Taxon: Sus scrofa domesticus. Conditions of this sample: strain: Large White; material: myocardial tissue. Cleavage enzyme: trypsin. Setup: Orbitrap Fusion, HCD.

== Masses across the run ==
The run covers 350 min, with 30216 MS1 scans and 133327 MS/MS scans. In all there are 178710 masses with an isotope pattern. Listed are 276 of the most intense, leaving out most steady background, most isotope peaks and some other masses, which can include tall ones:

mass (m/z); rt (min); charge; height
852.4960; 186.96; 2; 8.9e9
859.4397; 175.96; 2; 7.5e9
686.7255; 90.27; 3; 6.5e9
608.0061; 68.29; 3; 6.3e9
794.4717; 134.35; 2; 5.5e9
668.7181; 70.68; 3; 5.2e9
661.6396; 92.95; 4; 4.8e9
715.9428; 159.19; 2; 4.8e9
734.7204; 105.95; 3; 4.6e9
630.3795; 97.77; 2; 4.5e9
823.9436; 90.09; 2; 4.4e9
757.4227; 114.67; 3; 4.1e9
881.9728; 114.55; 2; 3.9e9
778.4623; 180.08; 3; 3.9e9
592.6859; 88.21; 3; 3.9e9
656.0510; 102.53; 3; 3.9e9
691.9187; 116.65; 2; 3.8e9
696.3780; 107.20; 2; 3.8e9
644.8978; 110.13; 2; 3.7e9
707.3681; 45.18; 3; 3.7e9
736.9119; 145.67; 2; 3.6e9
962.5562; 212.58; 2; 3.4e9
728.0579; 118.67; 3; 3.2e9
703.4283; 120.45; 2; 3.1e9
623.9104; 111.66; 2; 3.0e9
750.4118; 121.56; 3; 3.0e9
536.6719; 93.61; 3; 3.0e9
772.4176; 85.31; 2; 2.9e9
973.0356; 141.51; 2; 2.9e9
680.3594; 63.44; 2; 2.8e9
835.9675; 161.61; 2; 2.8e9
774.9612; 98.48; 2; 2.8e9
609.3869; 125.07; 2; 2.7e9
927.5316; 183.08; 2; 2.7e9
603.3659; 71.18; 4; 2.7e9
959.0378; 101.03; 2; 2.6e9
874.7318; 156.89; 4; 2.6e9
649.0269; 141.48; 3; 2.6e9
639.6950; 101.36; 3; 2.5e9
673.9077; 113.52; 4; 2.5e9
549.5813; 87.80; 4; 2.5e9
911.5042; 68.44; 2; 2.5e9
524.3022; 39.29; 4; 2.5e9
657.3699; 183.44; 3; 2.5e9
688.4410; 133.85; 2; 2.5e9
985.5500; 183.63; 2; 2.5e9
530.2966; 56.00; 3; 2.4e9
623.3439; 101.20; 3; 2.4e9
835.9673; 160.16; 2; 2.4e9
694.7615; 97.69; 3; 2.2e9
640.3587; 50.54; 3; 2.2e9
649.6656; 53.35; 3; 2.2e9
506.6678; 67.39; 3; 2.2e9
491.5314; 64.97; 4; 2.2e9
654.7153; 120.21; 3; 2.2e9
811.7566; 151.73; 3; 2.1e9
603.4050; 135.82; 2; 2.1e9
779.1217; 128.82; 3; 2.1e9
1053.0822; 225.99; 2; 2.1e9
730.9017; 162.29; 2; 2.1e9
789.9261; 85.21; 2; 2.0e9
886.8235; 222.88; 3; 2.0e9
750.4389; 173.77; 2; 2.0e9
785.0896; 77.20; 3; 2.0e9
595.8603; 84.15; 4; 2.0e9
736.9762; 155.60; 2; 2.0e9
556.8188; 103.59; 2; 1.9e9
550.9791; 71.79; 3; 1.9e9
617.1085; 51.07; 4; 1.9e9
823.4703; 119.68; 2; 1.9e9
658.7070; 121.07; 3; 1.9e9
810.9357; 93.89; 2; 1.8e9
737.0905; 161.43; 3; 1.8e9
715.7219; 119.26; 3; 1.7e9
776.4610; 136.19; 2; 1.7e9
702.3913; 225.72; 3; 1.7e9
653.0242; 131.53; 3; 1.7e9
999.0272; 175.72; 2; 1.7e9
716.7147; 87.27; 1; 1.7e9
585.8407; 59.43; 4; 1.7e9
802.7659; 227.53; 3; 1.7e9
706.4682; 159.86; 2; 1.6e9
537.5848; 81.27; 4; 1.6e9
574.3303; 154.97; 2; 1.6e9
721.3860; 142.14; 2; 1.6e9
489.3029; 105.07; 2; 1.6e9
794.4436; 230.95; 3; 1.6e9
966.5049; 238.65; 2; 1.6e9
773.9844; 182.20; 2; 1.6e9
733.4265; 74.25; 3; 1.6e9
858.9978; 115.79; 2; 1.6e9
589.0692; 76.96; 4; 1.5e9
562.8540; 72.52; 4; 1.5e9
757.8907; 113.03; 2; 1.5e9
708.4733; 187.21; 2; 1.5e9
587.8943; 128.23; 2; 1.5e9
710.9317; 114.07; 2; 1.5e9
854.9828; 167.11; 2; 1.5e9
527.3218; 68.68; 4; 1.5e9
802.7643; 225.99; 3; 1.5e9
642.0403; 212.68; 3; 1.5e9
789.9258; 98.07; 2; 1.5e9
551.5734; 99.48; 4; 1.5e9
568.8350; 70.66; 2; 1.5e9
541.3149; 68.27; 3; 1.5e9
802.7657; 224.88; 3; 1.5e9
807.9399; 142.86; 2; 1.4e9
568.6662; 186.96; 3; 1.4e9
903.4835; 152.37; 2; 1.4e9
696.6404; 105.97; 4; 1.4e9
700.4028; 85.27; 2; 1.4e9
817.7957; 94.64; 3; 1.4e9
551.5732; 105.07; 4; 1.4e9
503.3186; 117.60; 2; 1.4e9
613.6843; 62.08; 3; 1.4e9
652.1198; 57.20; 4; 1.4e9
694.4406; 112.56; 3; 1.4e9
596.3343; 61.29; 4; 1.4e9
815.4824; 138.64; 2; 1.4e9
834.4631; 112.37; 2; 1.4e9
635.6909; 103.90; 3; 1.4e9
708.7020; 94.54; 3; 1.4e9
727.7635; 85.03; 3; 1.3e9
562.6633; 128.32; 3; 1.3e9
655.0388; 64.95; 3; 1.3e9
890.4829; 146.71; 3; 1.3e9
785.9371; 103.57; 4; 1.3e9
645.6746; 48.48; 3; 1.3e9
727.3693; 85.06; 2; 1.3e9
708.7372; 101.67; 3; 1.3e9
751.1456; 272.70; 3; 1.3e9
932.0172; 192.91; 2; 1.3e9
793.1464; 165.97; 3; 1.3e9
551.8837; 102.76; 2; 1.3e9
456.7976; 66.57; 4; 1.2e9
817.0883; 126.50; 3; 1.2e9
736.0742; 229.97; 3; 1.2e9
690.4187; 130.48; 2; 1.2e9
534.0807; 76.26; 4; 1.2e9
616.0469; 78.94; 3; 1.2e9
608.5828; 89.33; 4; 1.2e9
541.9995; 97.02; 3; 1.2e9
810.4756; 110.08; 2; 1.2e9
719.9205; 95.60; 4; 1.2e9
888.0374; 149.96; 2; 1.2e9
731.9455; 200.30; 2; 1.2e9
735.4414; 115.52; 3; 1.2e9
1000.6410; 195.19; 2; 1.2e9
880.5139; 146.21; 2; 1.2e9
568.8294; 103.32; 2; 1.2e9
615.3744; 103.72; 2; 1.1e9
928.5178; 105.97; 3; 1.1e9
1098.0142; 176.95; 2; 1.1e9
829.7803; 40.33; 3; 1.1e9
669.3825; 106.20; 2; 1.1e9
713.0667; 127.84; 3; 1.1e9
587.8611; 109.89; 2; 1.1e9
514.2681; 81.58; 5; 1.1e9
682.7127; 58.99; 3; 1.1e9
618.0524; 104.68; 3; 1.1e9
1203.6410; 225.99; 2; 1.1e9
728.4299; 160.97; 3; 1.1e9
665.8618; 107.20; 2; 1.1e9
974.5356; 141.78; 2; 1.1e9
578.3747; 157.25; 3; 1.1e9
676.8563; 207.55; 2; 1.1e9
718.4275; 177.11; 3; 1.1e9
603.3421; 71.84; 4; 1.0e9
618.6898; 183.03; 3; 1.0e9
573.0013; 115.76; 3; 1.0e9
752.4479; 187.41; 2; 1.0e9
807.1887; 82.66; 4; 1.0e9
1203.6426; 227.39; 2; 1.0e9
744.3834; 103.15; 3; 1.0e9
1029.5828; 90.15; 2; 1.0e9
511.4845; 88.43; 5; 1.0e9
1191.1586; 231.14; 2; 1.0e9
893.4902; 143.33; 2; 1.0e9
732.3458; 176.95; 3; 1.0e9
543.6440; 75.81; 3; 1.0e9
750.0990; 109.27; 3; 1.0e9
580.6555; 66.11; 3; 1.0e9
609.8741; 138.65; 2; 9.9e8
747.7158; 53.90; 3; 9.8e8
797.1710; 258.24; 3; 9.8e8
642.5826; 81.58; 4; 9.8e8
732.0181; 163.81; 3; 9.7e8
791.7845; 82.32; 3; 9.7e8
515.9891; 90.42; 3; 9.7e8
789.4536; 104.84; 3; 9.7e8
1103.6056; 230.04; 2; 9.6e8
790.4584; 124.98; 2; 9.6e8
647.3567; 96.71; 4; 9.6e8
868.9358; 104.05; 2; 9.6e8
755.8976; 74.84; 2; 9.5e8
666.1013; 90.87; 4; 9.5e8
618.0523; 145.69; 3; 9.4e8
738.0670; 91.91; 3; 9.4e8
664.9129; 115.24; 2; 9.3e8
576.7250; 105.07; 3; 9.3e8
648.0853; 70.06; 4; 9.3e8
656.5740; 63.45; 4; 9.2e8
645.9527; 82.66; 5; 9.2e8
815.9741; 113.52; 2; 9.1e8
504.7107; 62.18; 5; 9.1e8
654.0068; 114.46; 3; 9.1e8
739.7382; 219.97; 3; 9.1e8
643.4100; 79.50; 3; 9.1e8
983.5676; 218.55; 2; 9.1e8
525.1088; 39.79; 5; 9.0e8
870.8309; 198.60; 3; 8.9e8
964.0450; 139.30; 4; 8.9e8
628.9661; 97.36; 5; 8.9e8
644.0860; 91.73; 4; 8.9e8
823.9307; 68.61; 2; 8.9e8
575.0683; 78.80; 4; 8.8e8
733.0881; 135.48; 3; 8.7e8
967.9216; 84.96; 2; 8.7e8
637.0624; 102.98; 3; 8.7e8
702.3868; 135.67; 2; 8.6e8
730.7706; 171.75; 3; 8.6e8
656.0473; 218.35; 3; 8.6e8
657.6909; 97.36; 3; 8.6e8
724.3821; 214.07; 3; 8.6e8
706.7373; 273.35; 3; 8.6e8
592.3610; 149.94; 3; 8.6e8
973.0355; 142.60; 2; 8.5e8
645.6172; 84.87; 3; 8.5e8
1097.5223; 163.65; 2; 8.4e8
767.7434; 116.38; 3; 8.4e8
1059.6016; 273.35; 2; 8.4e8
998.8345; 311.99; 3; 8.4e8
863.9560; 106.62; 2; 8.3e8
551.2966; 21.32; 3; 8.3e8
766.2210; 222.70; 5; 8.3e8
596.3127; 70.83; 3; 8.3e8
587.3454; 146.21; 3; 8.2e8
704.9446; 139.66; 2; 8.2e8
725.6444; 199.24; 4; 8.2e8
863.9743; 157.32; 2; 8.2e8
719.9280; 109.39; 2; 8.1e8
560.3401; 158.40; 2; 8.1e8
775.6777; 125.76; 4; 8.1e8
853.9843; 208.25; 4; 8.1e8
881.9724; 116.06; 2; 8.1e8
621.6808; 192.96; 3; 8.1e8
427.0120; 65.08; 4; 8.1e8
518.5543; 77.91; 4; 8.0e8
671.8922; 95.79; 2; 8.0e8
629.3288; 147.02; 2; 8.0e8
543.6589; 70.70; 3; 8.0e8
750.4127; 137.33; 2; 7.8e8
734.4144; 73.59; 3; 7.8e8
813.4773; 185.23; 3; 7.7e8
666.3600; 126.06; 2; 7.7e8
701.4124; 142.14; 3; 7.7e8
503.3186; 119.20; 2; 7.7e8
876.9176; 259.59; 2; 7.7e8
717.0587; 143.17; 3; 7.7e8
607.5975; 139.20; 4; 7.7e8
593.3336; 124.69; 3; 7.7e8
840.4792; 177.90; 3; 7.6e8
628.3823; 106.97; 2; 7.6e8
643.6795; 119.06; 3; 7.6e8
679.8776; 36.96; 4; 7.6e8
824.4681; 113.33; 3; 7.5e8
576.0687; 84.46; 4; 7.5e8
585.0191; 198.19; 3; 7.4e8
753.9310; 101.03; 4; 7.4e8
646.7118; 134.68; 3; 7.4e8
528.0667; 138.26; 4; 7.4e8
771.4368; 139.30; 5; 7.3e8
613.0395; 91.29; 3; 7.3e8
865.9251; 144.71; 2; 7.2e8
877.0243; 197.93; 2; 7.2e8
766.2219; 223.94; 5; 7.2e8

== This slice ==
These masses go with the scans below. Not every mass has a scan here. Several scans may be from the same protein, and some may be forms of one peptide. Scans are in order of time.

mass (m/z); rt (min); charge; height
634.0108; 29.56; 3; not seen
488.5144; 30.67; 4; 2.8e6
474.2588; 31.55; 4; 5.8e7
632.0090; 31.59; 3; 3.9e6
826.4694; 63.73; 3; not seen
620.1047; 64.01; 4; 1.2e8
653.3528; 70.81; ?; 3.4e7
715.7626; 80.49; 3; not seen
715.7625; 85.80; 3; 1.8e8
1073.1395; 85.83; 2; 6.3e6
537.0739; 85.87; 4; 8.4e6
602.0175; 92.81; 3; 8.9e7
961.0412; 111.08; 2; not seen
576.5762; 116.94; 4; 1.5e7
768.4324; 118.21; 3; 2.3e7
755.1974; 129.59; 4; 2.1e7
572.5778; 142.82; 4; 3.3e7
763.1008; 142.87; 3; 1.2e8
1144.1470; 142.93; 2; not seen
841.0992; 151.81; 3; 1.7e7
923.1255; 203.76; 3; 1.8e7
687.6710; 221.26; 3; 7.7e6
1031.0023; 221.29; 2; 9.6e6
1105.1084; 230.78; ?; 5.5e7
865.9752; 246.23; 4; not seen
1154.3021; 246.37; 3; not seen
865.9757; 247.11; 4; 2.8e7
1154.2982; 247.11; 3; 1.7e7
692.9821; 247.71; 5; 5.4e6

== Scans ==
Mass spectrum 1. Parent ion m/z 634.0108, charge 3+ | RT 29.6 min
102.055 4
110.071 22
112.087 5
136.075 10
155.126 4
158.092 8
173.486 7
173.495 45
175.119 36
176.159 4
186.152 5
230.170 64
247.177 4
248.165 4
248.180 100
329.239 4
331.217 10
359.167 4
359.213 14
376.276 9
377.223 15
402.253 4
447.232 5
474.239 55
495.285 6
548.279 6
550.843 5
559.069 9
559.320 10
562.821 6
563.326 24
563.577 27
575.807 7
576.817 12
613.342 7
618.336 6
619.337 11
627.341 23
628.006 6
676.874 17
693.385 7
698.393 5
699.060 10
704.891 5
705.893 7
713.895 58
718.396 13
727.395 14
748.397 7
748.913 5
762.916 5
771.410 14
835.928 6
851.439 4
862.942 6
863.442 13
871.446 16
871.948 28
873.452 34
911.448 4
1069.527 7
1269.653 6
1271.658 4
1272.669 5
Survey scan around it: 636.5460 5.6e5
Fragment annotation: 102.055 [Imm-E], 112.087 [Imm-R-NH3], 136.075 [Imm-Y], 158.092 [y1-NH3], 175.119 [y1], 230.170 [cleaved tag], 331.217 [a1], 359.167 [y3-NH3], 359.213 [b1], 447.232 [y4], 474.239 [b2], 495.285 [b5++], 548.279 [y5], 576.817 [b6++], 618.336 [b7-H2O++], 627.341 [b7++], 628.006 [parent-H2O+++], 676.874 [b8++], 704.891 [y11-H2O++], 713.895 [y11++], 718.396 [b9-H2O++], 727.395 [b9++], 748.397 [y7], 762.916 [b10++], 771.410 [y12++], 911.448 [y8], 1069.527 [y10]
Candidate: (tmt)-EDK(tmt)GTYTVTASNR (99%)
Source protein: Titin (A0A8D1CN76)

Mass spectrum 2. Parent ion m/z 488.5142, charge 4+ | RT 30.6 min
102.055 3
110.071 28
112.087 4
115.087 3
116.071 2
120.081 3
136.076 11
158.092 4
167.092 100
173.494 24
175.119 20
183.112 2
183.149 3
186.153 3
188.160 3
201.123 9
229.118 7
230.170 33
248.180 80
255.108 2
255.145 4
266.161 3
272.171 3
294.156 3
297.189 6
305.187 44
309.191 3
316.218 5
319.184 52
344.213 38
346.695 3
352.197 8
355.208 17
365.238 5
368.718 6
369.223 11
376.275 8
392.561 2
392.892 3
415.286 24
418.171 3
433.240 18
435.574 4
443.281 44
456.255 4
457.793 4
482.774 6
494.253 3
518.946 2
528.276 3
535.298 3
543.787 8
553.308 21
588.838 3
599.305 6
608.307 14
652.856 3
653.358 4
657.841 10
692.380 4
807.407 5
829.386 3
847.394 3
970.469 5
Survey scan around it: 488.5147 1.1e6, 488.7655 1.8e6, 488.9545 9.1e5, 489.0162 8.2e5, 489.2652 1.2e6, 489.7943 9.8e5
Fragment annotation: 102.055 [Imm-E], 110.071 [Imm-H], 112.087 [Imm-R-NH3], 136.076 [Imm-Y], 158.092 [y1-NH3], 175.119 [y1], 201.123 [VE-CO internal], 229.118 [VE internal], 230.170 [cleaved tag], 255.145 [y2-NH3], 266.161 [VH(cam)-CO internal], 272.171 [y2], 294.156 [VH(cam) internal], 316.218 [a1], 319.184 [b3++], 344.213 [b1], 346.695 [y6-NH3++], 352.197 [y3-NH3], 355.208 [y6++], 368.718 [b4++], 369.223 [y3], 415.286 [a2], 433.240 [b5++], 443.281 [b2], 456.255 [y4], 482.774 [b6++], 494.253 [y8++], 528.276 [b11+++], 535.298 [y5-H2O], 543.787 [y9++], 553.308 [y5], 599.305 [y10-H2O++], 608.307 [y10++], 657.841 [y11++], 692.380 [y6-NH3], 807.407 [y7-NH3], 970.469 [y8-NH3]
Candidate: (tmt)-NVH(cam)VEVYDRPSPPR (90%)
Source protein: Titin (A0A8D1CN76)

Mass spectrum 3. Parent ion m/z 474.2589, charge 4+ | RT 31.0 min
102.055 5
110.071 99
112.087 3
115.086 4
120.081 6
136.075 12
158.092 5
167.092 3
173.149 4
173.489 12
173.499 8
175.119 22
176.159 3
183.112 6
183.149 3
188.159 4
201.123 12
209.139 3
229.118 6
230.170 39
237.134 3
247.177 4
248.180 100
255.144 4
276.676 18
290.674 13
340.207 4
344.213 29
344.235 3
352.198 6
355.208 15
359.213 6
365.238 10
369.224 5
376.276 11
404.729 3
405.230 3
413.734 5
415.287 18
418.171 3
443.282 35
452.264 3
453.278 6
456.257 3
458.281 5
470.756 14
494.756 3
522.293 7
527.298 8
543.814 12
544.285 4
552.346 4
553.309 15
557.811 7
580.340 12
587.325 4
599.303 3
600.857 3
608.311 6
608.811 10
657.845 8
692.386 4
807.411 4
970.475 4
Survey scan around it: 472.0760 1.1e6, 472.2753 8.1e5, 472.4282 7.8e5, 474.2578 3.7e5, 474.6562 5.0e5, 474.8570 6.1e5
Relative to scan 2, the neutral mass is about 57.02 Da lighter. The peaks in common include scan 2's b2, y1, y3, y4, y5, y6++, y10++ and y11++. Shifted by that mass, divided by the ion's charge: that scan's b3++ to 290.674, b4++ to 340.207, b5++ to 404.729.
Fragment annotation: 102.055 [Imm-E], 110.071 [Imm-H], 112.087 [Imm-R-NH3], 136.075 [Imm-Y], 158.092 [y1-NH3], 175.119 [y1], 201.123 [VE-CO internal], 209.139 [VH-CO internal], 229.118 [VE internal], 230.170 [cleaved tag], 237.134 [VH internal], 255.144 [y2-NH3], 290.674 [b3++], 340.207 [b4++], 344.213 [b1], 352.198 [y3-NH3], 355.208 [y6++], 369.224 [y3], 404.729 [b5++], 415.287 [a2], 443.282 [b2], 456.257 [y4], 552.346 [a3], 553.309 [y5], 580.340 [b3], 599.303 [y10-H2O++], 608.311 [y10++], 657.845 [y11++], 692.386 [y6-NH3], 807.411 [y7-NH3], 970.475 [y8-NH3]
Candidate: (tmt)-NVHVEVYDRPSPPR (99%)
Source protein: Titin (A0A8D1CN76)

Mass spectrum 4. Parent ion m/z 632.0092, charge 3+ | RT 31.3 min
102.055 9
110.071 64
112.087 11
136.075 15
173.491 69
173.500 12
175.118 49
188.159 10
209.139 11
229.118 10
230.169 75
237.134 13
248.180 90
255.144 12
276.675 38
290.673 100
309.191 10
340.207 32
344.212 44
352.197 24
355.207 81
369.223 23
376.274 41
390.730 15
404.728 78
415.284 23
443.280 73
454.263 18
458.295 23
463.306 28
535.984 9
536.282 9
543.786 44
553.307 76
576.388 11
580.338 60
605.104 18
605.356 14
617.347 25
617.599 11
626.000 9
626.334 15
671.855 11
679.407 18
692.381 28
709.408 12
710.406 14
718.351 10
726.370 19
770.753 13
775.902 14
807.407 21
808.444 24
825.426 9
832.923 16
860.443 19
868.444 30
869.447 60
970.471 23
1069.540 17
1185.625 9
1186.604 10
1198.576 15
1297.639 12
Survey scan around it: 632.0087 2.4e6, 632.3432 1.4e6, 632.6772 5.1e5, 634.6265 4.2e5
Same neutral mass as scan 3, at another charge and at about the same time. Recurring here: scan 3's b3, b3++, b4++, b5++, y1, y3, y5 and y6++.
Fragment annotation: 102.055 [Imm-E], 110.071 [Imm-H], 112.087 [Imm-R-NH3], 136.075 [Imm-Y], 175.118 [y1], 209.139 [VH-CO internal], 229.118 [VE internal], 230.169 [cleaved tag], 237.134 [VH internal], 255.144 [y2-NH3], 290.673 [b3++], 340.207 [b4++], 344.212 [b1], 352.197 [y3-NH3], 355.207 [y6++], 369.223 [y3], 404.728 [b5++], 415.284 [a2], 443.280 [b2], 454.263 [b6++], 536.282 [y5-NH3], 543.786 [y9++], 553.307 [y5], 580.338 [b3], 626.000 [parent-H2O+++], 626.334 [parent-NH3+++], 679.407 [b4], 692.381 [y6-NH3], 709.408 [y6], 726.370 [y12++], 775.902 [y13++], 807.407 [y7-NH3], 808.444 [b5], 860.443 [b13++], 970.471 [y8-NH3], 1069.540 [y9-NH3], 1198.576 [y10-NH3], 1297.639 [y11-NH3]
Candidate: (tmt)-NVHVEVYDRPSPPR (99%)
Source protein: Titin (A0A8D1CN76)

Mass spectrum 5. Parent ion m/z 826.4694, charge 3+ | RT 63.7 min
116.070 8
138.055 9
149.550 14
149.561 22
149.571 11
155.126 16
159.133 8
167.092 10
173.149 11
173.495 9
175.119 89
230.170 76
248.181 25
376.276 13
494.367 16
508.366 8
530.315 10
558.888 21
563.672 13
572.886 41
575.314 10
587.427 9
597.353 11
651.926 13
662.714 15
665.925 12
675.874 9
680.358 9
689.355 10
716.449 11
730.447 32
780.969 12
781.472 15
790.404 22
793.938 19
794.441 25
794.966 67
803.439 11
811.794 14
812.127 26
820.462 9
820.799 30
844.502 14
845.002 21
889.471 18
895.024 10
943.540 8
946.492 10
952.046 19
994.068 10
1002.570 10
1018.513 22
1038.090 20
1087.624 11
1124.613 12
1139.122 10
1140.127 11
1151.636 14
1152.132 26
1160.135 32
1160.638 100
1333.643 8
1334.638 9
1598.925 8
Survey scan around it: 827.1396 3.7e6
Fragment annotation: 175.119 [y1], 230.170 [cleaved tag], 508.366 [b3++], 572.886 [b4++], 575.314 [y5], 587.427 [b1], 665.925 [b5++], 689.355 [y6], 730.447 [b6++], 790.404 [y7], 794.966 [b7++], 820.462 [parent-H2O+++], 820.799 [parent-NH3+++], 844.502 [b8++], 845.002 [b8++ 13C], 889.471 [y8], 895.024 [b9++], 943.540 [b10-NH3++], 952.046 [b10++], 1002.570 [b11++], 1018.513 [y9], 1038.090 [b12++], 1087.624 [b13++], 1333.643 [y11], 1334.638 [y11 13C]
Candidate: (tmt)-K(tmt)K(tmt)AEWEEVTNTAVER (99%)
Source protein: Titin (A0A8D1CN76)

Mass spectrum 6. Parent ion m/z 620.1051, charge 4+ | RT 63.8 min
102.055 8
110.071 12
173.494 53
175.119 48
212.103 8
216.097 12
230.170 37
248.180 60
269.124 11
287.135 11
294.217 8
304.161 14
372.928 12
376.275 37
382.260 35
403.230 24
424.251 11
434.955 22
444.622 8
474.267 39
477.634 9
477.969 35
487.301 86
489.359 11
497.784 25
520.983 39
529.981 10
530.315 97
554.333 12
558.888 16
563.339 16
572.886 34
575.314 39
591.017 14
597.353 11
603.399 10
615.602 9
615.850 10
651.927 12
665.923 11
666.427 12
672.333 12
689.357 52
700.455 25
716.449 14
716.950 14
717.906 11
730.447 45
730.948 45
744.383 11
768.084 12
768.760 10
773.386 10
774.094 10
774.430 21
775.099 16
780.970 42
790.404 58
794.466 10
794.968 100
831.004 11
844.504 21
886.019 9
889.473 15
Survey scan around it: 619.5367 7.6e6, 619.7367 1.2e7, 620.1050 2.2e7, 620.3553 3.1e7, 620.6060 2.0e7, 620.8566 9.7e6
Same neutral mass as scan 5, at another charge and at about the same time. Shared peaks include scan 5's b6++, b7++, b8++, y1, y5, y6, y7 and y8.
Fragment annotation: 102.055 [Imm-E], 175.119 [y1], 216.097 [TN internal], 230.170 [cleaved tag], 287.135 [y2-NH3], 294.217 [b1++], 304.161 [y2], 382.260 [b4+++], 403.230 [y3], 474.267 [y4], 487.301 [b6+++], 530.315 [b7+++], 563.339 [b8+++], 572.886 [b4++], 575.314 [y5], 615.602 [parent-H2O++++], 615.850 [parent-NH3++++], 665.923 [b5++], 666.427 [b5++ 13C], 672.333 [y6-NH3], 689.357 [y6], 730.447 [b6++], 730.948 [b6++ 13C], 790.404 [y7], 794.968 [b7++], 844.504 [b8++], 886.019 [b9-H2O++], 889.473 [y8]
Candidate: (tmt)-K(tmt)K(tmt)AEWEEVTNTAVER (99%)
Source protein: Titin (A0A8D1CN76)

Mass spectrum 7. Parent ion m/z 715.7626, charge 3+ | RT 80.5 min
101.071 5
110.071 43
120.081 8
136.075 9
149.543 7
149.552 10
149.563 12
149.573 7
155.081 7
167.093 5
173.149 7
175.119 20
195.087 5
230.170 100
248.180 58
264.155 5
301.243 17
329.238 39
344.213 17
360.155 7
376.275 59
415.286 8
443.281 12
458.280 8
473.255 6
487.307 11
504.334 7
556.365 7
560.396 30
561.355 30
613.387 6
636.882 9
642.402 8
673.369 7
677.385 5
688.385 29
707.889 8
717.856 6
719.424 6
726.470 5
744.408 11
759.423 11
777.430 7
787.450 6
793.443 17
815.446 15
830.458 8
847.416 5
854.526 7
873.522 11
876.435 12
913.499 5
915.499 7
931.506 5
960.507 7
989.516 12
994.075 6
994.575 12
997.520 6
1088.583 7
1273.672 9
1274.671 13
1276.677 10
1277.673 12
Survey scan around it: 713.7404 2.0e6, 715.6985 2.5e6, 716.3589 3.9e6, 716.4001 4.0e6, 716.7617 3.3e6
Fragment annotation: 230.170 [cleaved tag], 344.213 [b1], 376.275 [y1], 473.255 [b2], 560.396 [y3], 636.882 [b7++], 673.369 [b4], 793.443 [b10++], 873.522 [y6], 915.499 [b6]
Candidate: (tmt)-NETVIEK(tmt)PTDALK(tmt) (99%)
Source protein: Titin (A0A8D1CN76)

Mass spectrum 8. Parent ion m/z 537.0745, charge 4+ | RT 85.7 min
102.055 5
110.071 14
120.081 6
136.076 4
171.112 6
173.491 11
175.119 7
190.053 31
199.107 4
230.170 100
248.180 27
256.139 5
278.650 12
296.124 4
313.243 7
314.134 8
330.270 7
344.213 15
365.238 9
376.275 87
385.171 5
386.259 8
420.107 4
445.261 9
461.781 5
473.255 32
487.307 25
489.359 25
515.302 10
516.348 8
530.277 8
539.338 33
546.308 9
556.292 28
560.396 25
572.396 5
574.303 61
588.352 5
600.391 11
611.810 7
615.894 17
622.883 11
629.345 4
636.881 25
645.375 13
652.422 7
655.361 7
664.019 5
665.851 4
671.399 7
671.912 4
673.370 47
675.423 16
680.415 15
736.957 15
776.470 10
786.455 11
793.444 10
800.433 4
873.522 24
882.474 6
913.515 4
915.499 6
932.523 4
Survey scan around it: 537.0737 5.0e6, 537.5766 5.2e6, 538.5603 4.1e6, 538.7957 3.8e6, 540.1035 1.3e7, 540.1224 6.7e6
Same neutral mass as scan 7, in a different charge state, but 5 min later. The peaks in common include that scan's b2, b4, b6, b7++, b10++, y1, y3 and y6.
Fragment annotation: 102.055 [Imm-E], 171.112 [PT-CO internal], 199.107 [PT internal], 230.170 [cleaved tag], 296.124 [PTD-H2O internal], 314.134 [PTD internal], 344.213 [b1], 376.275 [y1], 385.171 [PTDA internal], 445.261 [a2], 473.255 [b2], 487.307 [EK(tmt) internal], 489.359 [y2], 546.308 [a3], 556.292 [b3-H2O], 560.396 [y3], 574.303 [b3], 600.391 [IEK(tmt) internal], 615.894 [y7++], 636.881 [b7++], 645.375 [a4], 655.361 [b4-H2O], 673.370 [b4], 675.423 [y4], 680.415 [y8++], 736.957 [y9++], 776.470 [y5], 786.455 [b5], 793.444 [b10++], 873.522 [y6], 915.499 [b6]
Candidate: (tmt)-NETVIEK(tmt)PTDALK(tmt) (99%)
Source protein: Titin (A0A8D1CN76)

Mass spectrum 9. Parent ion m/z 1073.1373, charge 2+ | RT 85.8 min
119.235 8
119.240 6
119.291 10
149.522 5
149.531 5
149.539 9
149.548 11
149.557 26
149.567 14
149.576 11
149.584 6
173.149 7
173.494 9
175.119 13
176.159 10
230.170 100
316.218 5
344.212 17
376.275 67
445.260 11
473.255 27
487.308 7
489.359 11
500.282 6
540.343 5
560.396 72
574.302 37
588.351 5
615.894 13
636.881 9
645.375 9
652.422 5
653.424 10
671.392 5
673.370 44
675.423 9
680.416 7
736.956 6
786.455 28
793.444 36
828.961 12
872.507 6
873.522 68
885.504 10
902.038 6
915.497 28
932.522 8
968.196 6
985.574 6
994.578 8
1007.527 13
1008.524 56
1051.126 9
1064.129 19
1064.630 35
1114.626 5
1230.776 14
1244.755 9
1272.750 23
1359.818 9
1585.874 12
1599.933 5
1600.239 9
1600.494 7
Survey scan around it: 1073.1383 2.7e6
Same neutral mass as scan 7, at another charge, but 5 min later. Recurring here: that scan's b2, b4, b6, b7++, b10++, y1, y3 and y6.
Fragment annotation: 230.170 [cleaved tag], 316.218 [a1], 344.212 [b1], 376.275 [y1], 445.260 [a2], 473.255 [b2], 487.308 [EK(tmt) internal], 489.359 [y2], 560.396 [y3], 574.302 [b3], 615.894 [y7++], 636.881 [b7++], 645.375 [a4], 671.392 [K(tmt)PTD internal], 673.370 [b4], 675.423 [y4], 680.416 [y8++], 736.956 [y9++], 786.455 [b5], 793.444 [b10++], 828.961 [b11++], 873.522 [y6], 885.504 [b12++], 915.497 [b6], 1064.129 [parent-H2O++], 1064.630 [parent-NH3++], 1230.776 [y7], 1244.755 [a7], 1272.750 [b7], 1359.818 [y8], 1585.874 [b10]
Candidate: (tmt)-NETVIEK(tmt)PTDALK(tmt) (99%)
Source protein: Titin (A0A8D1CN76)

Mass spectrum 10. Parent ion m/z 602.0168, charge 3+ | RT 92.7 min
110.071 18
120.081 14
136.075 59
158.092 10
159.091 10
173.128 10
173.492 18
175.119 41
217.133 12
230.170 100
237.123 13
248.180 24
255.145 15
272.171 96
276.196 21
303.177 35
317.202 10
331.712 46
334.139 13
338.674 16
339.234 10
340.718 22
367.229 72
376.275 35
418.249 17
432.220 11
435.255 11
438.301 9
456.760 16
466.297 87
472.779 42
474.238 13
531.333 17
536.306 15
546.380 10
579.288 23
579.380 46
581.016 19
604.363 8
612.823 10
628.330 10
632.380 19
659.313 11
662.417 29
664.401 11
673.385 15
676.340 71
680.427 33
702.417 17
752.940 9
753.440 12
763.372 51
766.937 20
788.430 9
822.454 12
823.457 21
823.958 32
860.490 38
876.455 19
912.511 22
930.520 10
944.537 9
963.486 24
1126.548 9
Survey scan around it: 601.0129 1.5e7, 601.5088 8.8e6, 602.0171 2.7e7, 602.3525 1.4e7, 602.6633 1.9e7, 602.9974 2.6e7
Fragment annotation: 158.092 [y1-NH3], 159.091 [Imm-W], 175.119 [y1], 230.170 [cleaved tag], 255.145 [y2-NH3], 272.171 [y2], 317.202 [b1], 418.249 [b2], 472.779 [y5++], 531.333 [b3], 632.380 [b4], 673.385 [WK(tmt)E internal], 702.417 [b8++], 766.937 [b9++], 860.490 [b6]
Candidate: (tmt)-STITLDWK(tmt)EPR (99%)
Source protein: Titin (A0A8D1CN76)
Looks chimeric with: (tmt)-HVITYSLSPFEQR, charge 3, m/z 602.66; its peaks: 303.177 [y2], 432.220 [y3], 466.297 [b2], 579.288 [y4], 579.380 [b3], 676.340 [y5], 680.427 [b4], 763.372 [y6], 876.455 [y7], 930.520 [b6], 963.486 [y8], 1126.548 [y9]

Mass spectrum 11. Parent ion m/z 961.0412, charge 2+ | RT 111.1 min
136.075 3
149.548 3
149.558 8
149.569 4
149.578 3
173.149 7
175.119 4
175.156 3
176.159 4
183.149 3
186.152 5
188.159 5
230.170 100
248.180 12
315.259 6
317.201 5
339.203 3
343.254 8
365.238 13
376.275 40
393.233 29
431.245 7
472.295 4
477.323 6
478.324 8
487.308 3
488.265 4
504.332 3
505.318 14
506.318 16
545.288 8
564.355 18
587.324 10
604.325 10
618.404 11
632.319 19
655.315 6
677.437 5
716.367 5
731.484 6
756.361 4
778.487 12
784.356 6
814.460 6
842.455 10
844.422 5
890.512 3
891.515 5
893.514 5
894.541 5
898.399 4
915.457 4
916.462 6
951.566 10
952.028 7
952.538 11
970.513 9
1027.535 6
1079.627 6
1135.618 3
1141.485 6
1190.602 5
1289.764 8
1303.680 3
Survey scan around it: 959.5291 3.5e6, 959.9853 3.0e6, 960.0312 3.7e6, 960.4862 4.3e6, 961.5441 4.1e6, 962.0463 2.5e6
Fragment annotation: 136.075 [Imm-Y], 230.170 [cleaved tag], 317.201 [b1], 339.203 [PIQ internal], 376.275 [y1], 431.245 [b2], 487.308 [y2-H2O], 488.265 [b3], 505.318 [y2], 545.288 [b4], 604.325 [a5], 618.404 [y3], 632.319 [b5], 731.484 [y4], 814.460 [a7], 842.455 [b7], 894.541 [y5], 951.566 [y6], 952.028 [parent-H2O++], 952.538 [parent-H2O++ 13C], 970.513 [b8], 1027.535 [b9], 1079.627 [y7], 1190.602 [b10], 1289.764 [y9], 1303.680 [b11]
Candidate: (tmt)-SNGGSPIQGYIIEK(tmt) (99%)
Source protein: Titin (A0A8D1CN76)

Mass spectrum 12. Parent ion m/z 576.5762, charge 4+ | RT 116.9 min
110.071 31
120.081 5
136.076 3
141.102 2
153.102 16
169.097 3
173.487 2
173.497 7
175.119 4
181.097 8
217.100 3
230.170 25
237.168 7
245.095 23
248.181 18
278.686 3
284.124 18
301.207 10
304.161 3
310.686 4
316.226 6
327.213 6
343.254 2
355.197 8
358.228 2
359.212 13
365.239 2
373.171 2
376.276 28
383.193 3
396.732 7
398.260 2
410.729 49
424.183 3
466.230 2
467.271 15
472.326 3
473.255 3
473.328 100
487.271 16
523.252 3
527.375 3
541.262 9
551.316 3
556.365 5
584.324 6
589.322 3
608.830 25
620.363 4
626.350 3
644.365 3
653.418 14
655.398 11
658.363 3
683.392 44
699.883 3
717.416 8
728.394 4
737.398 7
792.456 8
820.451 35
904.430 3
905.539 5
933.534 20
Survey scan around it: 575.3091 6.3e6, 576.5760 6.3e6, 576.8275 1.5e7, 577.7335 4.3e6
Fragment annotation: 110.071 [Imm-H], 141.102 [PA-CO internal], 169.097 [PA internal], 217.100 [PM(ox)-CO internal], 230.170 [cleaved tag], 237.168 [y2++], 245.095 [PM(ox) internal], 278.686 [y3-CH4SO++], 284.124 [GEP internal], 301.207 [b1], 310.686 [y3++], 327.213 [y4-CH4SO++], 358.228 [b2], 359.212 [y4++], 373.171 [DVTG internal], 376.276 [y1], 383.193 [GEPV internal], 410.729 [b6++], 467.271 [b7++], 473.328 [y2], 487.271 [b3], 541.262 [PADVTG internal], 551.316 [b9++], 556.365 [y3-CH4SO], 584.324 [b4], 608.830 [b10++], 620.363 [y3], 653.418 [y4-CH4SO], 655.398 [a5], 658.363 [b11++], 683.392 [b5], 699.883 [b12-H2O++], 717.416 [y4], 728.394 [b13-H2O++], 737.398 [b13++], 792.456 [a6], 820.451 [b6], 905.539 [a7], 933.534 [b7]
Candidate: (tmt)-AGEPVHIPADVTGLPM(ox)PK(tmt) (99%)
Source protein: Titin (A0A8D1CN76)

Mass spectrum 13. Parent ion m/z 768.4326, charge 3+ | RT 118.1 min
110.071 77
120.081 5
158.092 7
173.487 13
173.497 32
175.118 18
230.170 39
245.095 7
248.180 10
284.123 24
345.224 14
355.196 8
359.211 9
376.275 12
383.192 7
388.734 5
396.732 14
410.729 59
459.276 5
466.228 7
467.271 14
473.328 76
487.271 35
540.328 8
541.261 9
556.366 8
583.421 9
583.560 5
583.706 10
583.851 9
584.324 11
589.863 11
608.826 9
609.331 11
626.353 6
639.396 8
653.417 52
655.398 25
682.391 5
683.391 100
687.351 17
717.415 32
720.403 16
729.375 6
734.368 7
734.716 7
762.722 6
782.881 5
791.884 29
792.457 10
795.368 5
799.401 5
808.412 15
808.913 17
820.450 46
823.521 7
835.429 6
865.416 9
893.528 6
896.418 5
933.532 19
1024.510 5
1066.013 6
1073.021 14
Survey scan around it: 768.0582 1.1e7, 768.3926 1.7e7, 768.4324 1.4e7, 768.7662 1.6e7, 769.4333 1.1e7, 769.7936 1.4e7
Same neutral mass as scan 12, in a different charge state. Shared peaks include scan 12's b6++, b7, b7++, b10++, y1, y2, y4 and y4++.
Fragment annotation: 110.071 [Imm-H], 230.170 [cleaved tag], 245.095 [PM(ox) internal], 284.123 [GEP internal], 359.211 [y4++], 376.275 [y1], 383.192 [GEPV internal], 410.729 [b6++], 459.276 [a3], 467.271 [b7++], 473.328 [y2], 487.271 [b3], 541.261 [PADVTG internal], 556.366 [y3-CH4SO], 584.324 [b4], 608.826 [b10++], 609.331 [b10++ 13C], 653.417 [y4-CH4SO], 655.398 [a5], 683.391 [b5], 717.415 [y4], 792.457 [a6], 820.450 [b6], 823.521 [y6-CH4SO], 933.532 [b7]
Candidate: (tmt)-AGEPVHIPADVTGLPM(ox)PK(tmt) (99%)
Source protein: Titin (A0A8D1CN76)

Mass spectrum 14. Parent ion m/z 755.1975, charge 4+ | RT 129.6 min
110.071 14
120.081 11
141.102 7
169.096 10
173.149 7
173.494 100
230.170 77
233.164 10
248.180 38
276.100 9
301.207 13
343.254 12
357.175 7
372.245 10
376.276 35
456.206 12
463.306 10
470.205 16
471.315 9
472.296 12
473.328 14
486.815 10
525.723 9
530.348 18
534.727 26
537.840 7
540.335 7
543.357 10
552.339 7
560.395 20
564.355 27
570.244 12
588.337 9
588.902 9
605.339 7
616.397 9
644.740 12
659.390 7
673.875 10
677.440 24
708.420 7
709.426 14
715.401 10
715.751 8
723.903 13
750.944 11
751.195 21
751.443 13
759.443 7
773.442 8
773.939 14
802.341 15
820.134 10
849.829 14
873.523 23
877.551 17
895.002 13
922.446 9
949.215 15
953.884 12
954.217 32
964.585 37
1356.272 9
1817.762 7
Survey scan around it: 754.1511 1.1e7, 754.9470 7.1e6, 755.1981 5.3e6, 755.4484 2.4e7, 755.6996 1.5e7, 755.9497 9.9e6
Relative to scan 8, the neutral mass is about 872.49 Da heavier. Recurring here: scan 8's y1, y3 and y6.
Fragment annotation: 230.170 [cleaved tag], 343.254 [b1], 376.276 [y1], 472.296 [b2], 560.395 [y3], 715.751 [b12+++], 723.903 [b8++], 750.944 [parent-NH3++++], 751.195 [parent-NH3++++ 13C], 751.443 [parent-NH3++++ 13C2], 759.443 [y5-NH3], 773.442 [b9++], 773.939 [b9++ 13C], 820.134 [b15+++], 873.523 [y6]
Candidate: (tmt)-IEWSK(tmt)NETVIEK(tmt)PTDALK(tmt) (90%)
Source protein: Titin (A0A8D1CN76)

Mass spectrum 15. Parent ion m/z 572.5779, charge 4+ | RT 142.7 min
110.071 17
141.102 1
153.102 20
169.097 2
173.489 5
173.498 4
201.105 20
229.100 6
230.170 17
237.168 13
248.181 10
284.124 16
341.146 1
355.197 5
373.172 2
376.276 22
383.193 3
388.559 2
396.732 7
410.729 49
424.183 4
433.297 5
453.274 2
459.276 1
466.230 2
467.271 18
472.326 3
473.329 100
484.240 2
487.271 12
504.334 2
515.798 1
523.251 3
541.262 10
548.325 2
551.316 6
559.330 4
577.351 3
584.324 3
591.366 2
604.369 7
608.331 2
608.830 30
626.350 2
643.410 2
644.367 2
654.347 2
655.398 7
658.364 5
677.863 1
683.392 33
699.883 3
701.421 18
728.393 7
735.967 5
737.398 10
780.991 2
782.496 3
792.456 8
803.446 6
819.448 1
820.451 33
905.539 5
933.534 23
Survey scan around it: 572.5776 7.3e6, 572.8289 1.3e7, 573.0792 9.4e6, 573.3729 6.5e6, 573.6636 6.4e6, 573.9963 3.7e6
Compared with scan 12, the neutral mass is about 15.99 Da lighter. The peaks in common include scan 12's b7++, b9++, b10++, b11++, b13++, y1, y2 and y2++. Moved by the same mass: that scan's y3 to 604.369, y4 to 701.421.
Fragment annotation: 110.071 [Imm-H], 141.102 [PA-CO internal], 169.097 [PA internal], 201.105 [PM-CO internal], 229.100 [PM internal], 230.170 [cleaved tag], 237.168 [y2++], 284.124 [GEP internal], 373.172 [DVTG internal], 376.276 [y1], 383.193 [GEPV internal], 410.729 [b6++], 459.276 [a3], 467.271 [b7++], 473.329 [y2], 484.240 [PADVT internal], 487.271 [b3], 515.798 [b8++], 541.262 [PADVTG internal], 551.316 [b9++], 584.324 [b4], 604.369 [y3], 608.830 [b10++], 655.398 [a5], 658.364 [b11++], 683.392 [b5], 699.883 [b12-H2O++], 701.421 [y4], 728.393 [b13-H2O++], 737.398 [b13++], 792.456 [a6], 820.451 [b6], 905.539 [a7], 933.534 [b7]
Candidate: (tmt)-AGEPVHIPADVTGLPMPK(tmt) (99%)
Source protein: Titin (A0A8D1CN76)

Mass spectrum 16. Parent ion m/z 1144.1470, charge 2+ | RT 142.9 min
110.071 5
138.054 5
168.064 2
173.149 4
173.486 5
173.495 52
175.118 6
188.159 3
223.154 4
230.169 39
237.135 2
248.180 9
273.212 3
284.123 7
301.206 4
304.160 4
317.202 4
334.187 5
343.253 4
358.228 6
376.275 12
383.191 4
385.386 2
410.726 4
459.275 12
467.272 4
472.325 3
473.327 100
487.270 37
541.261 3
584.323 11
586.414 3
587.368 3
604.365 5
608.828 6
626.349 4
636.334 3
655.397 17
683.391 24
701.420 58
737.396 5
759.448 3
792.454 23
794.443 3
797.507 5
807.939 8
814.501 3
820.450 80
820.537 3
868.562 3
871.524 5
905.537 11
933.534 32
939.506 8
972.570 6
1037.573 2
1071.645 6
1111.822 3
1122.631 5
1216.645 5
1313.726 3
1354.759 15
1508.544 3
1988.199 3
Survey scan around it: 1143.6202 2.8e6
The same neutral mass as scan 15, in a different charge state and at about the same time. The peaks in common include that scan's b6, b7, b10++, b13++, y1, y2, y3 and y4.
Fragment annotation: 110.071 [Imm-H], 230.169 [cleaved tag], 237.135 [VH internal], 273.212 [a1], 284.123 [GEP internal], 301.206 [b1], 334.187 [PVH internal], 358.228 [b2], 376.275 [y1], 383.191 [GEPV internal], 459.275 [a3], 473.327 [y2], 487.270 [b3], 541.261 [PADVTG internal], 584.323 [b4], 604.365 [y3], 608.828 [b10++], 655.397 [a5], 683.391 [b5], 701.420 [y4], 737.396 [b13++], 792.454 [a6], 794.443 [y13-NH3++], 814.501 [y5], 820.450 [b6], 871.524 [y6], 905.537 [a7], 933.534 [b7], 972.570 [y7], 1071.645 [y8], 1216.645 [b10], 1354.759 [y11]
Candidate: (tmt)-AGEPVHIPADVTGLPMPK(tmt) (99%)
Source protein: Titin (A0A8D1CN76)

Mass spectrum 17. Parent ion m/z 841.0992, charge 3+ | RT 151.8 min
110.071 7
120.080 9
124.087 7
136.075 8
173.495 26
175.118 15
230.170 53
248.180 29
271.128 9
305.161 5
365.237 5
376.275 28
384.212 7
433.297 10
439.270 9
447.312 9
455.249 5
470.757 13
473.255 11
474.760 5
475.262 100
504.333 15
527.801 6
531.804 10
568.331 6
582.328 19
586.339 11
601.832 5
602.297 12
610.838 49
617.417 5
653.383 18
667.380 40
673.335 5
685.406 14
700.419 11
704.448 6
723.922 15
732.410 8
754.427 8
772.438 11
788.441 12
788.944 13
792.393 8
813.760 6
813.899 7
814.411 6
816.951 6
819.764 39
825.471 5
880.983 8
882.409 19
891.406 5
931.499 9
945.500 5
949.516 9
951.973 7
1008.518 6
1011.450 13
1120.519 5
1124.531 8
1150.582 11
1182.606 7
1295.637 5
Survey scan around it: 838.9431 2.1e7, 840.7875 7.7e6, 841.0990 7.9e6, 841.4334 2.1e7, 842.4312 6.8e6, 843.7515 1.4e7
Fragment annotation: 120.080 [Imm-F], 136.075 [Imm-Y], 175.118 [y1], 230.170 [cleaved tag], 305.161 [y2-NH3], 475.262 [b4++], 531.804 [b5++], 582.328 [b6++], 601.832 [b7-H2O++], 610.838 [b7++], 667.380 [b8++], 723.922 [b9++], 788.441 [b10++], 788.944 [b10++ 13C], 816.951 [b11++], 819.764 [parent-CH4SO+++], 880.983 [b12++], 882.409 [y7-CH4SO], 931.499 [b4-H2O], 945.500 [b13++], 949.516 [b4], 1011.450 [y8-CH4SO], 1124.531 [y9-CH4SO]
Candidate: (tmt)-SK(tmt)C(cam)DITGLLEGQEYM(ox)FR (99%)
Source protein: Titin (A0A8D1CN76)

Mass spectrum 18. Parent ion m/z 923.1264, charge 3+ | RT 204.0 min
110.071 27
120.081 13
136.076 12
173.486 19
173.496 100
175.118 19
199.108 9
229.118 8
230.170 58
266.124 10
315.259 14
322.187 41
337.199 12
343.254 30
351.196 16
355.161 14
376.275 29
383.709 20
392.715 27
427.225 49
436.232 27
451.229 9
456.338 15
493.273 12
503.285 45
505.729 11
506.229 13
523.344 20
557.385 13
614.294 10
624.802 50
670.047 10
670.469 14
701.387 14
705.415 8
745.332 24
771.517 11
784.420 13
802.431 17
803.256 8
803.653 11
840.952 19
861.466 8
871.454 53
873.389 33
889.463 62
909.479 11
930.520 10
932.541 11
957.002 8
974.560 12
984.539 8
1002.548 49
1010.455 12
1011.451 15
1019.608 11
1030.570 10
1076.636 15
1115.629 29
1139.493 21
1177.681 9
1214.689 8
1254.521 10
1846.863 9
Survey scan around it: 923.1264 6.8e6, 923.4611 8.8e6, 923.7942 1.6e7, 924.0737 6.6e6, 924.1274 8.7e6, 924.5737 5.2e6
Fragment annotation: 110.071 [Imm-H], 120.081 [Imm-F], 136.076 [Imm-Y], 175.118 [y1], 199.108 [PT internal], 229.118 [VE internal], 230.170 [cleaved tag], 266.124 [HQ internal], 315.259 [a1], 322.187 [y2], 343.254 [b1], 451.229 [y3], 503.285 [b2], 505.729 [y7++], 506.229 [y7++ 13C], 614.294 [y4], 701.387 [b4], 745.332 [y5], 784.420 [b5-H2O], 802.431 [b5], 861.466 [a6], 871.454 [b6-H2O], 873.389 [y6], 889.463 [b6], 984.539 [b7-H2O], 1002.548 [b7], 1010.455 [y7], 1011.451 [y7 13C], 1115.629 [b8], 1139.493 [y8], 1254.521 [y9]
Candidate: (tmt)-LC(cam)PTTSLLVEGLDEHQMYEFR (99%)
Source protein: Titin (A0A8D1CN76)

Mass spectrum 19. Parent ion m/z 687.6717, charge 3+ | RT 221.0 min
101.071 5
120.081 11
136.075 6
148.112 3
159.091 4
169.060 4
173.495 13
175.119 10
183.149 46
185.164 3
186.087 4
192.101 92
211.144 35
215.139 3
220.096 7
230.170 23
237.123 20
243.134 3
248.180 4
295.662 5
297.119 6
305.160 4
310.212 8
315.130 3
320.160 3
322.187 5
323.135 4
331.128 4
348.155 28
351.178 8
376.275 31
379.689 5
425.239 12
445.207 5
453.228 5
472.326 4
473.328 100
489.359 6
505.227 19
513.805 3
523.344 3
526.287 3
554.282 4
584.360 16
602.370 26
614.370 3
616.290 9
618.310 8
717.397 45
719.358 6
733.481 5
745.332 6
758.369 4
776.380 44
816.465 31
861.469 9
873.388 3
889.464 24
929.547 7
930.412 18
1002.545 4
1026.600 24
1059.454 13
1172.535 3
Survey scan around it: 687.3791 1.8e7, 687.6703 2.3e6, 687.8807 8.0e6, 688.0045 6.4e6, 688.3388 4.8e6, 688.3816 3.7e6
Fragment annotation: 101.071 [Imm-Q], 120.081 [Imm-F], 136.075 [Imm-Y], 175.119 [y1], 230.170 [cleaved tag], 297.119 [EGQ-H2O internal], 305.160 [y2-NH3], 315.130 [EGQ internal], 322.187 [y2], 453.228 [y3], 505.227 [b2], 616.290 [y4], 618.310 [b3], 719.358 [b4], 745.332 [y5], 758.369 [b5-H2O], 776.380 [b5], 861.469 [a6], 873.388 [y6], 889.464 [b6], 930.412 [y7], 1002.545 [b7], 1059.454 [y8], 1172.535 [y9]
Candidate: (tmt)-C(cam)DITGLLEGQEYMFR (99%)
Source protein: Titin (A0A8D1CN76)

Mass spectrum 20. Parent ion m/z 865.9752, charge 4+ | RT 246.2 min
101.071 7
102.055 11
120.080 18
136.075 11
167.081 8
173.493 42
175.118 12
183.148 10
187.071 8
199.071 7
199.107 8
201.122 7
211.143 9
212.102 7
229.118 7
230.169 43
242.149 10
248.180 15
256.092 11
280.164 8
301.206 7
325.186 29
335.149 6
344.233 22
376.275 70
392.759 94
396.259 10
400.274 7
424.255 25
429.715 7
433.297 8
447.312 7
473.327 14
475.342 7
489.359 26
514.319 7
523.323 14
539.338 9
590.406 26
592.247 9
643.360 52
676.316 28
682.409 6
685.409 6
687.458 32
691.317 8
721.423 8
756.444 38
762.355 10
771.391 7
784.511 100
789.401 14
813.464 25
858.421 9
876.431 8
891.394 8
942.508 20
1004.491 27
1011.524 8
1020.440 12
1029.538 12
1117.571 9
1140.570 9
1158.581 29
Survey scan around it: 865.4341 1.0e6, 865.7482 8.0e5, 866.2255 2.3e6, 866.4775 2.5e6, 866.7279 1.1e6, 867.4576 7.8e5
Fragment annotation: 101.071 [Imm-Q], 102.055 [Imm-E], 183.148 [LP-CO internal], 187.071 [GE internal], 199.107 [PT internal], 201.122 [SL internal], 211.143 [LP internal], 229.118 [EV internal], 230.169 [cleaved tag], 242.149 [IQ internal], 301.206 [b1], 325.186 [PLN internal], 344.233 [y4++], 376.275 [y1], 392.759 [y5++], 400.274 [b2], 424.255 [PLNV internal], 489.359 [y2], 514.319 [b3], 523.323 [PLNVV internal], 590.406 [y3], 643.360 [b4], 687.458 [y4], 756.444 [b5], 784.511 [y5], 813.464 [b6], 942.508 [b7], 1011.524 [b8-H2O], 1029.538 [b8], 1140.570 [b9-H2O], 1158.581 [b9]
Candidate: (tmt)-AVNEIGESEPSLPLNVVIQDDEVPPTIK(tmt) (99%)
Source protein: Titin (A0A8D1CN76)

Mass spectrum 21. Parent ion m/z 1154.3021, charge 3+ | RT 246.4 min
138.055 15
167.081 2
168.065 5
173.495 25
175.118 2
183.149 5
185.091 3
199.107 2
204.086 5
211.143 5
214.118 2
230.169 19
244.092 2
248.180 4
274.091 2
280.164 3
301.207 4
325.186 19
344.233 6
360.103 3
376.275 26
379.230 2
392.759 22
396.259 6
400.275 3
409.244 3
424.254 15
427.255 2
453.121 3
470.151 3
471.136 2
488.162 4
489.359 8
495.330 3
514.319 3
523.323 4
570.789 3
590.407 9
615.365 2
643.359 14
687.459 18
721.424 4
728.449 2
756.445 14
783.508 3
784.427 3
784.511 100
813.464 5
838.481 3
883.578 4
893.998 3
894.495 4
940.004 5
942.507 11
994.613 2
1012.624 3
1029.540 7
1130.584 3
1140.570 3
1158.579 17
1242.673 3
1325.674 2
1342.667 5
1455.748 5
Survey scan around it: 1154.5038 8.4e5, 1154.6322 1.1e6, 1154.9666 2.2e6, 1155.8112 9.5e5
Same neutral mass as scan 20, in a different charge state and at about the same time. The peaks in common include scan 20's b9, y1, y2, y3, y4, y4++, y5 and y5++.
Fragment annotation: 167.081 [PS-H2O internal], 183.149 [LP-CO internal], 185.091 [PS internal], 199.107 [PT internal], 211.143 [LP internal], 214.118 [VN internal], 230.169 [cleaved tag], 244.092 [NE internal], 301.207 [b1], 325.186 [PLN internal], 344.233 [y4++], 360.103 [DDE internal], 376.275 [y1], 392.759 [y5++], 400.275 [b2], 409.244 [PPTI internal], 424.254 [PLNV internal], 488.162 [QDDE internal], 489.359 [y2], 514.319 [b3], 523.323 [PLNVV internal], 590.407 [y3], 615.365 [a4], 643.359 [b4], 687.459 [y4], 728.449 [a5], 756.445 [b5], 784.511 [y5], 813.464 [b6], 883.578 [y6], 942.507 [b7], 994.613 [y7-H2O], 1012.624 [y7], 1029.540 [b8], 1130.584 [a9], 1140.570 [b9-H2O], 1158.579 [b9], 1242.673 [y9], 1342.667 [b11], 1455.748 [b12]
Candidate: (tmt)-AVNEIGESEPSLPLNVVIQDDEVPPTIK(tmt) (99%)
Source protein: Titin (A0A8D1CN76)

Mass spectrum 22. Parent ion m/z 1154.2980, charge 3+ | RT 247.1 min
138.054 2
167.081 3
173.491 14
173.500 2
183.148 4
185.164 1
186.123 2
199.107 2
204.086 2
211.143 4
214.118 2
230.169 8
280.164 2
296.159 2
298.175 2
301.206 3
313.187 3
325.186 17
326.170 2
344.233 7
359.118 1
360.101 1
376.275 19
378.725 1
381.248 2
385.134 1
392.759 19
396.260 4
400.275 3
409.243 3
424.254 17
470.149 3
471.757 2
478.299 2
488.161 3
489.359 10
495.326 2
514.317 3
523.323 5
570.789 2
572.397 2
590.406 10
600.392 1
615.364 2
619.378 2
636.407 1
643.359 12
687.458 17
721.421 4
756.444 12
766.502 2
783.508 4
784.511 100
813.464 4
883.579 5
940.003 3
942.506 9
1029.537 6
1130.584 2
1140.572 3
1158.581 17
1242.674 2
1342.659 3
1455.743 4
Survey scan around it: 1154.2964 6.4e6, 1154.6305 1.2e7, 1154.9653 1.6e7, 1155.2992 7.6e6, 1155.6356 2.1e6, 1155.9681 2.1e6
The same neutral mass as scan 20, in a different charge state. Shared peaks include that scan's b9, y1, y2, y3, y4, y4++, y5 and y5++.
Fragment annotation: 183.148 [LP-CO internal], 186.123 [VN-CO internal], 199.107 [PT internal], 211.143 [LP internal], 214.118 [VN internal], 230.169 [cleaved tag], 280.164 [PSL-H2O internal], 296.159 [PPT internal], 298.175 [PSL internal], 301.206 [b1], 313.187 [NVV internal], 325.186 [PLN internal], 326.170 [EVP internal], 344.233 [y4++], 359.118 [QDD internal], 360.101 [DDE internal], 376.275 [y1], 392.759 [y5++], 400.275 [b2], 409.243 [PPTI internal], 424.254 [PLNV internal], 488.161 [QDDE internal], 489.359 [y2], 514.317 [b3], 523.323 [PLNVV internal], 572.397 [y3-H2O], 590.406 [y3], 615.364 [a4], 636.407 [PLNVVI internal], 643.359 [b4], 687.458 [y4], 756.444 [b5], 766.502 [y5-H2O], 784.511 [y5], 813.464 [b6], 883.579 [y6], 942.506 [b7], 1029.537 [b8], 1130.584 [a9], 1140.572 [b9-H2O], 1158.581 [b9], 1242.674 [y9], 1342.659 [b11], 1455.743 [b12]
Candidate: (tmt)-AVNEIGESEPSLPLNVVIQDDEVPPTIK(tmt) (99%)
Source protein: Titin (A0A8D1CN76)

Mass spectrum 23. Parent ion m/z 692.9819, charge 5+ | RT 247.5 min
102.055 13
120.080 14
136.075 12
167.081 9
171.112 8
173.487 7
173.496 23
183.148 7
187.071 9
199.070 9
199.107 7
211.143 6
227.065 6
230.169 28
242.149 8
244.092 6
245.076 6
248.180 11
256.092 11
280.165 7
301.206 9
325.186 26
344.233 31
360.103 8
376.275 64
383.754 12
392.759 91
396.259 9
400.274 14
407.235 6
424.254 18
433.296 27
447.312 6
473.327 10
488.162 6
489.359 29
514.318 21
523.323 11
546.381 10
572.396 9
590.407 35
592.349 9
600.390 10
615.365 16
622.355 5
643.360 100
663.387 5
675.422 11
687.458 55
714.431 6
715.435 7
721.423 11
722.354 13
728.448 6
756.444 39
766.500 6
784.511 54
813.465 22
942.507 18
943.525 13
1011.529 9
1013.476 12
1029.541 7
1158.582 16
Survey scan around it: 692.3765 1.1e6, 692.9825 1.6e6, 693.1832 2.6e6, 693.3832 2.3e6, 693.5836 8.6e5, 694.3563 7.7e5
The same neutral mass as scan 22, in a different charge state and at about the same time. Recurring here: that scan's b9, y1, y2, y3, y4, y4++, y5 and y5++.
Fragment annotation: 102.055 [Imm-E], 171.112 [IG internal], 183.148 [LP-CO internal], 187.071 [GE internal], 199.107 [PT internal], 211.143 [LP internal], 227.065 [DE-H2O internal], 230.169 [cleaved tag], 242.149 [IQ internal], 244.092 [NE internal], 245.076 [DE internal], 301.206 [b1], 325.186 [PLN internal], 344.233 [y4++], 360.103 [DDE internal], 376.275 [y1], 383.754 [y5-H2O++], 392.759 [y5++], 400.274 [b2], 424.254 [PLNV internal], 488.162 [QDDE internal], 489.359 [y2], 514.318 [b3], 523.323 [PLNVV internal], 572.396 [y3-H2O], 590.407 [y3], 615.365 [a4], 622.355 [PSLPLN internal], 643.360 [b4], 687.458 [y4], 728.448 [a5], 756.444 [b5], 766.500 [y5-H2O], 784.511 [y5], 813.465 [b6], 942.507 [b7], 1011.529 [b8-H2O], 1029.541 [b8], 1158.582 [b9]
Candidate: (tmt)-AVNEIGESEPSLPLNVVIQDDEVPPTIK(tmt) (99%)
Source protein: Titin (A0A8D1CN76)

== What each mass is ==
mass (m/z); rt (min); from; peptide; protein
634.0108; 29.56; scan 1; (tmt)-EDK(tmt)GTYTVTASNR; Titin (A0A8D1CN76)
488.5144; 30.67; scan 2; (tmt)-NVH(cam)VEVYDRPSPPR; Titin (A0A8D1CN76)
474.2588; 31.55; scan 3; (tmt)-NVHVEVYDRPSPPR; Titin (A0A8D1CN76)
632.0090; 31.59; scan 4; (tmt)-NVHVEVYDRPSPPR; Titin (A0A8D1CN76)
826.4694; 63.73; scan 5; (tmt)-K(tmt)K(tmt)AEWEEVTNTAVER; Titin (A0A8D1CN76)
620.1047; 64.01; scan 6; (tmt)-K(tmt)K(tmt)AEWEEVTNTAVER; Titin (A0A8D1CN76)
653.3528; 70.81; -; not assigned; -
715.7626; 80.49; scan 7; (tmt)-NETVIEK(tmt)PTDALK(tmt); Titin (A0A8D1CN76)
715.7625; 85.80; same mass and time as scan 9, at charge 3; (tmt)-NETVIEK(tmt)PTDALK(tmt); Titin (A0A8D1CN76)
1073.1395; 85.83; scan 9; (tmt)-NETVIEK(tmt)PTDALK(tmt); Titin (A0A8D1CN76)
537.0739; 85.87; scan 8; (tmt)-NETVIEK(tmt)PTDALK(tmt); Titin (A0A8D1CN76)
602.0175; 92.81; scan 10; (tmt)-STITLDWK(tmt)EPR; Titin (A0A8D1CN76)
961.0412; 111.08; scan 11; (tmt)-SNGGSPIQGYIIEK(tmt); Titin (A0A8D1CN76)
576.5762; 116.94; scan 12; (tmt)-AGEPVHIPADVTGLPM(ox)PK(tmt); Titin (A0A8D1CN76)
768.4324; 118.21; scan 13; (tmt)-AGEPVHIPADVTGLPM(ox)PK(tmt); Titin (A0A8D1CN76)
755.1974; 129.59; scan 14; (tmt)-IEWSK(tmt)NETVIEK(tmt)PTDALK(tmt); Titin (A0A8D1CN76)
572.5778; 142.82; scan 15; (tmt)-AGEPVHIPADVTGLPMPK(tmt); Titin (A0A8D1CN76)
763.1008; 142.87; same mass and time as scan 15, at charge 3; (tmt)-AGEPVHIPADVTGLPMPK(tmt); Titin (A0A8D1CN76)
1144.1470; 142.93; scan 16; (tmt)-AGEPVHIPADVTGLPMPK(tmt); Titin (A0A8D1CN76)
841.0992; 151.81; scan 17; (tmt)-SK(tmt)C(cam)DITGLLEGQEYM(ox)FR; Titin (A0A8D1CN76)
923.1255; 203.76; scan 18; (tmt)-LC(cam)PTTSLLVEGLDEHQMYEFR; Titin (A0A8D1CN76)
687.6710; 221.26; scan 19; (tmt)-C(cam)DITGLLEGQEYMFR; Titin (A0A8D1CN76)
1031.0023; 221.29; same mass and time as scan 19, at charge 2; (tmt)-C(cam)DITGLLEGQEYMFR; Titin (A0A8D1CN76)
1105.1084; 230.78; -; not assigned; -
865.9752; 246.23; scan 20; (tmt)-AVNEIGESEPSLPLNVVIQDDEVPPTIK(tmt); Titin (A0A8D1CN76)
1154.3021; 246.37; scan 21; (tmt)-AVNEIGESEPSLPLNVVIQDDEVPPTIK(tmt); Titin (A0A8D1CN76)
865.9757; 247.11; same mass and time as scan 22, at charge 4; (tmt)-AVNEIGESEPSLPLNVVIQDDEVPPTIK(tmt); Titin (A0A8D1CN76)
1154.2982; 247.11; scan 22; (tmt)-AVNEIGESEPSLPLNVVIQDDEVPPTIK(tmt); Titin (A0A8D1CN76)
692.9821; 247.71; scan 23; (tmt)-AVNEIGESEPSLPLNVVIQDDEVPPTIK(tmt); Titin (A0A8D1CN76)

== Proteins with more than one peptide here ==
- Scans 1, 2, 3, 4, 5, 6, 7, 8, 9, 10, 11, 12, 13, 14, 15, 16, 17, 18, 19, 20, 21, 22 and 23: 12 peptides of Titin (A0A8D1CN76). These scans cover residues 8849-8865, 8906-8930, 8945-8965, 8968-8995, 9009-9044, 9067-9079, 9086-9099 and 9139-9153 of its 27023 residues.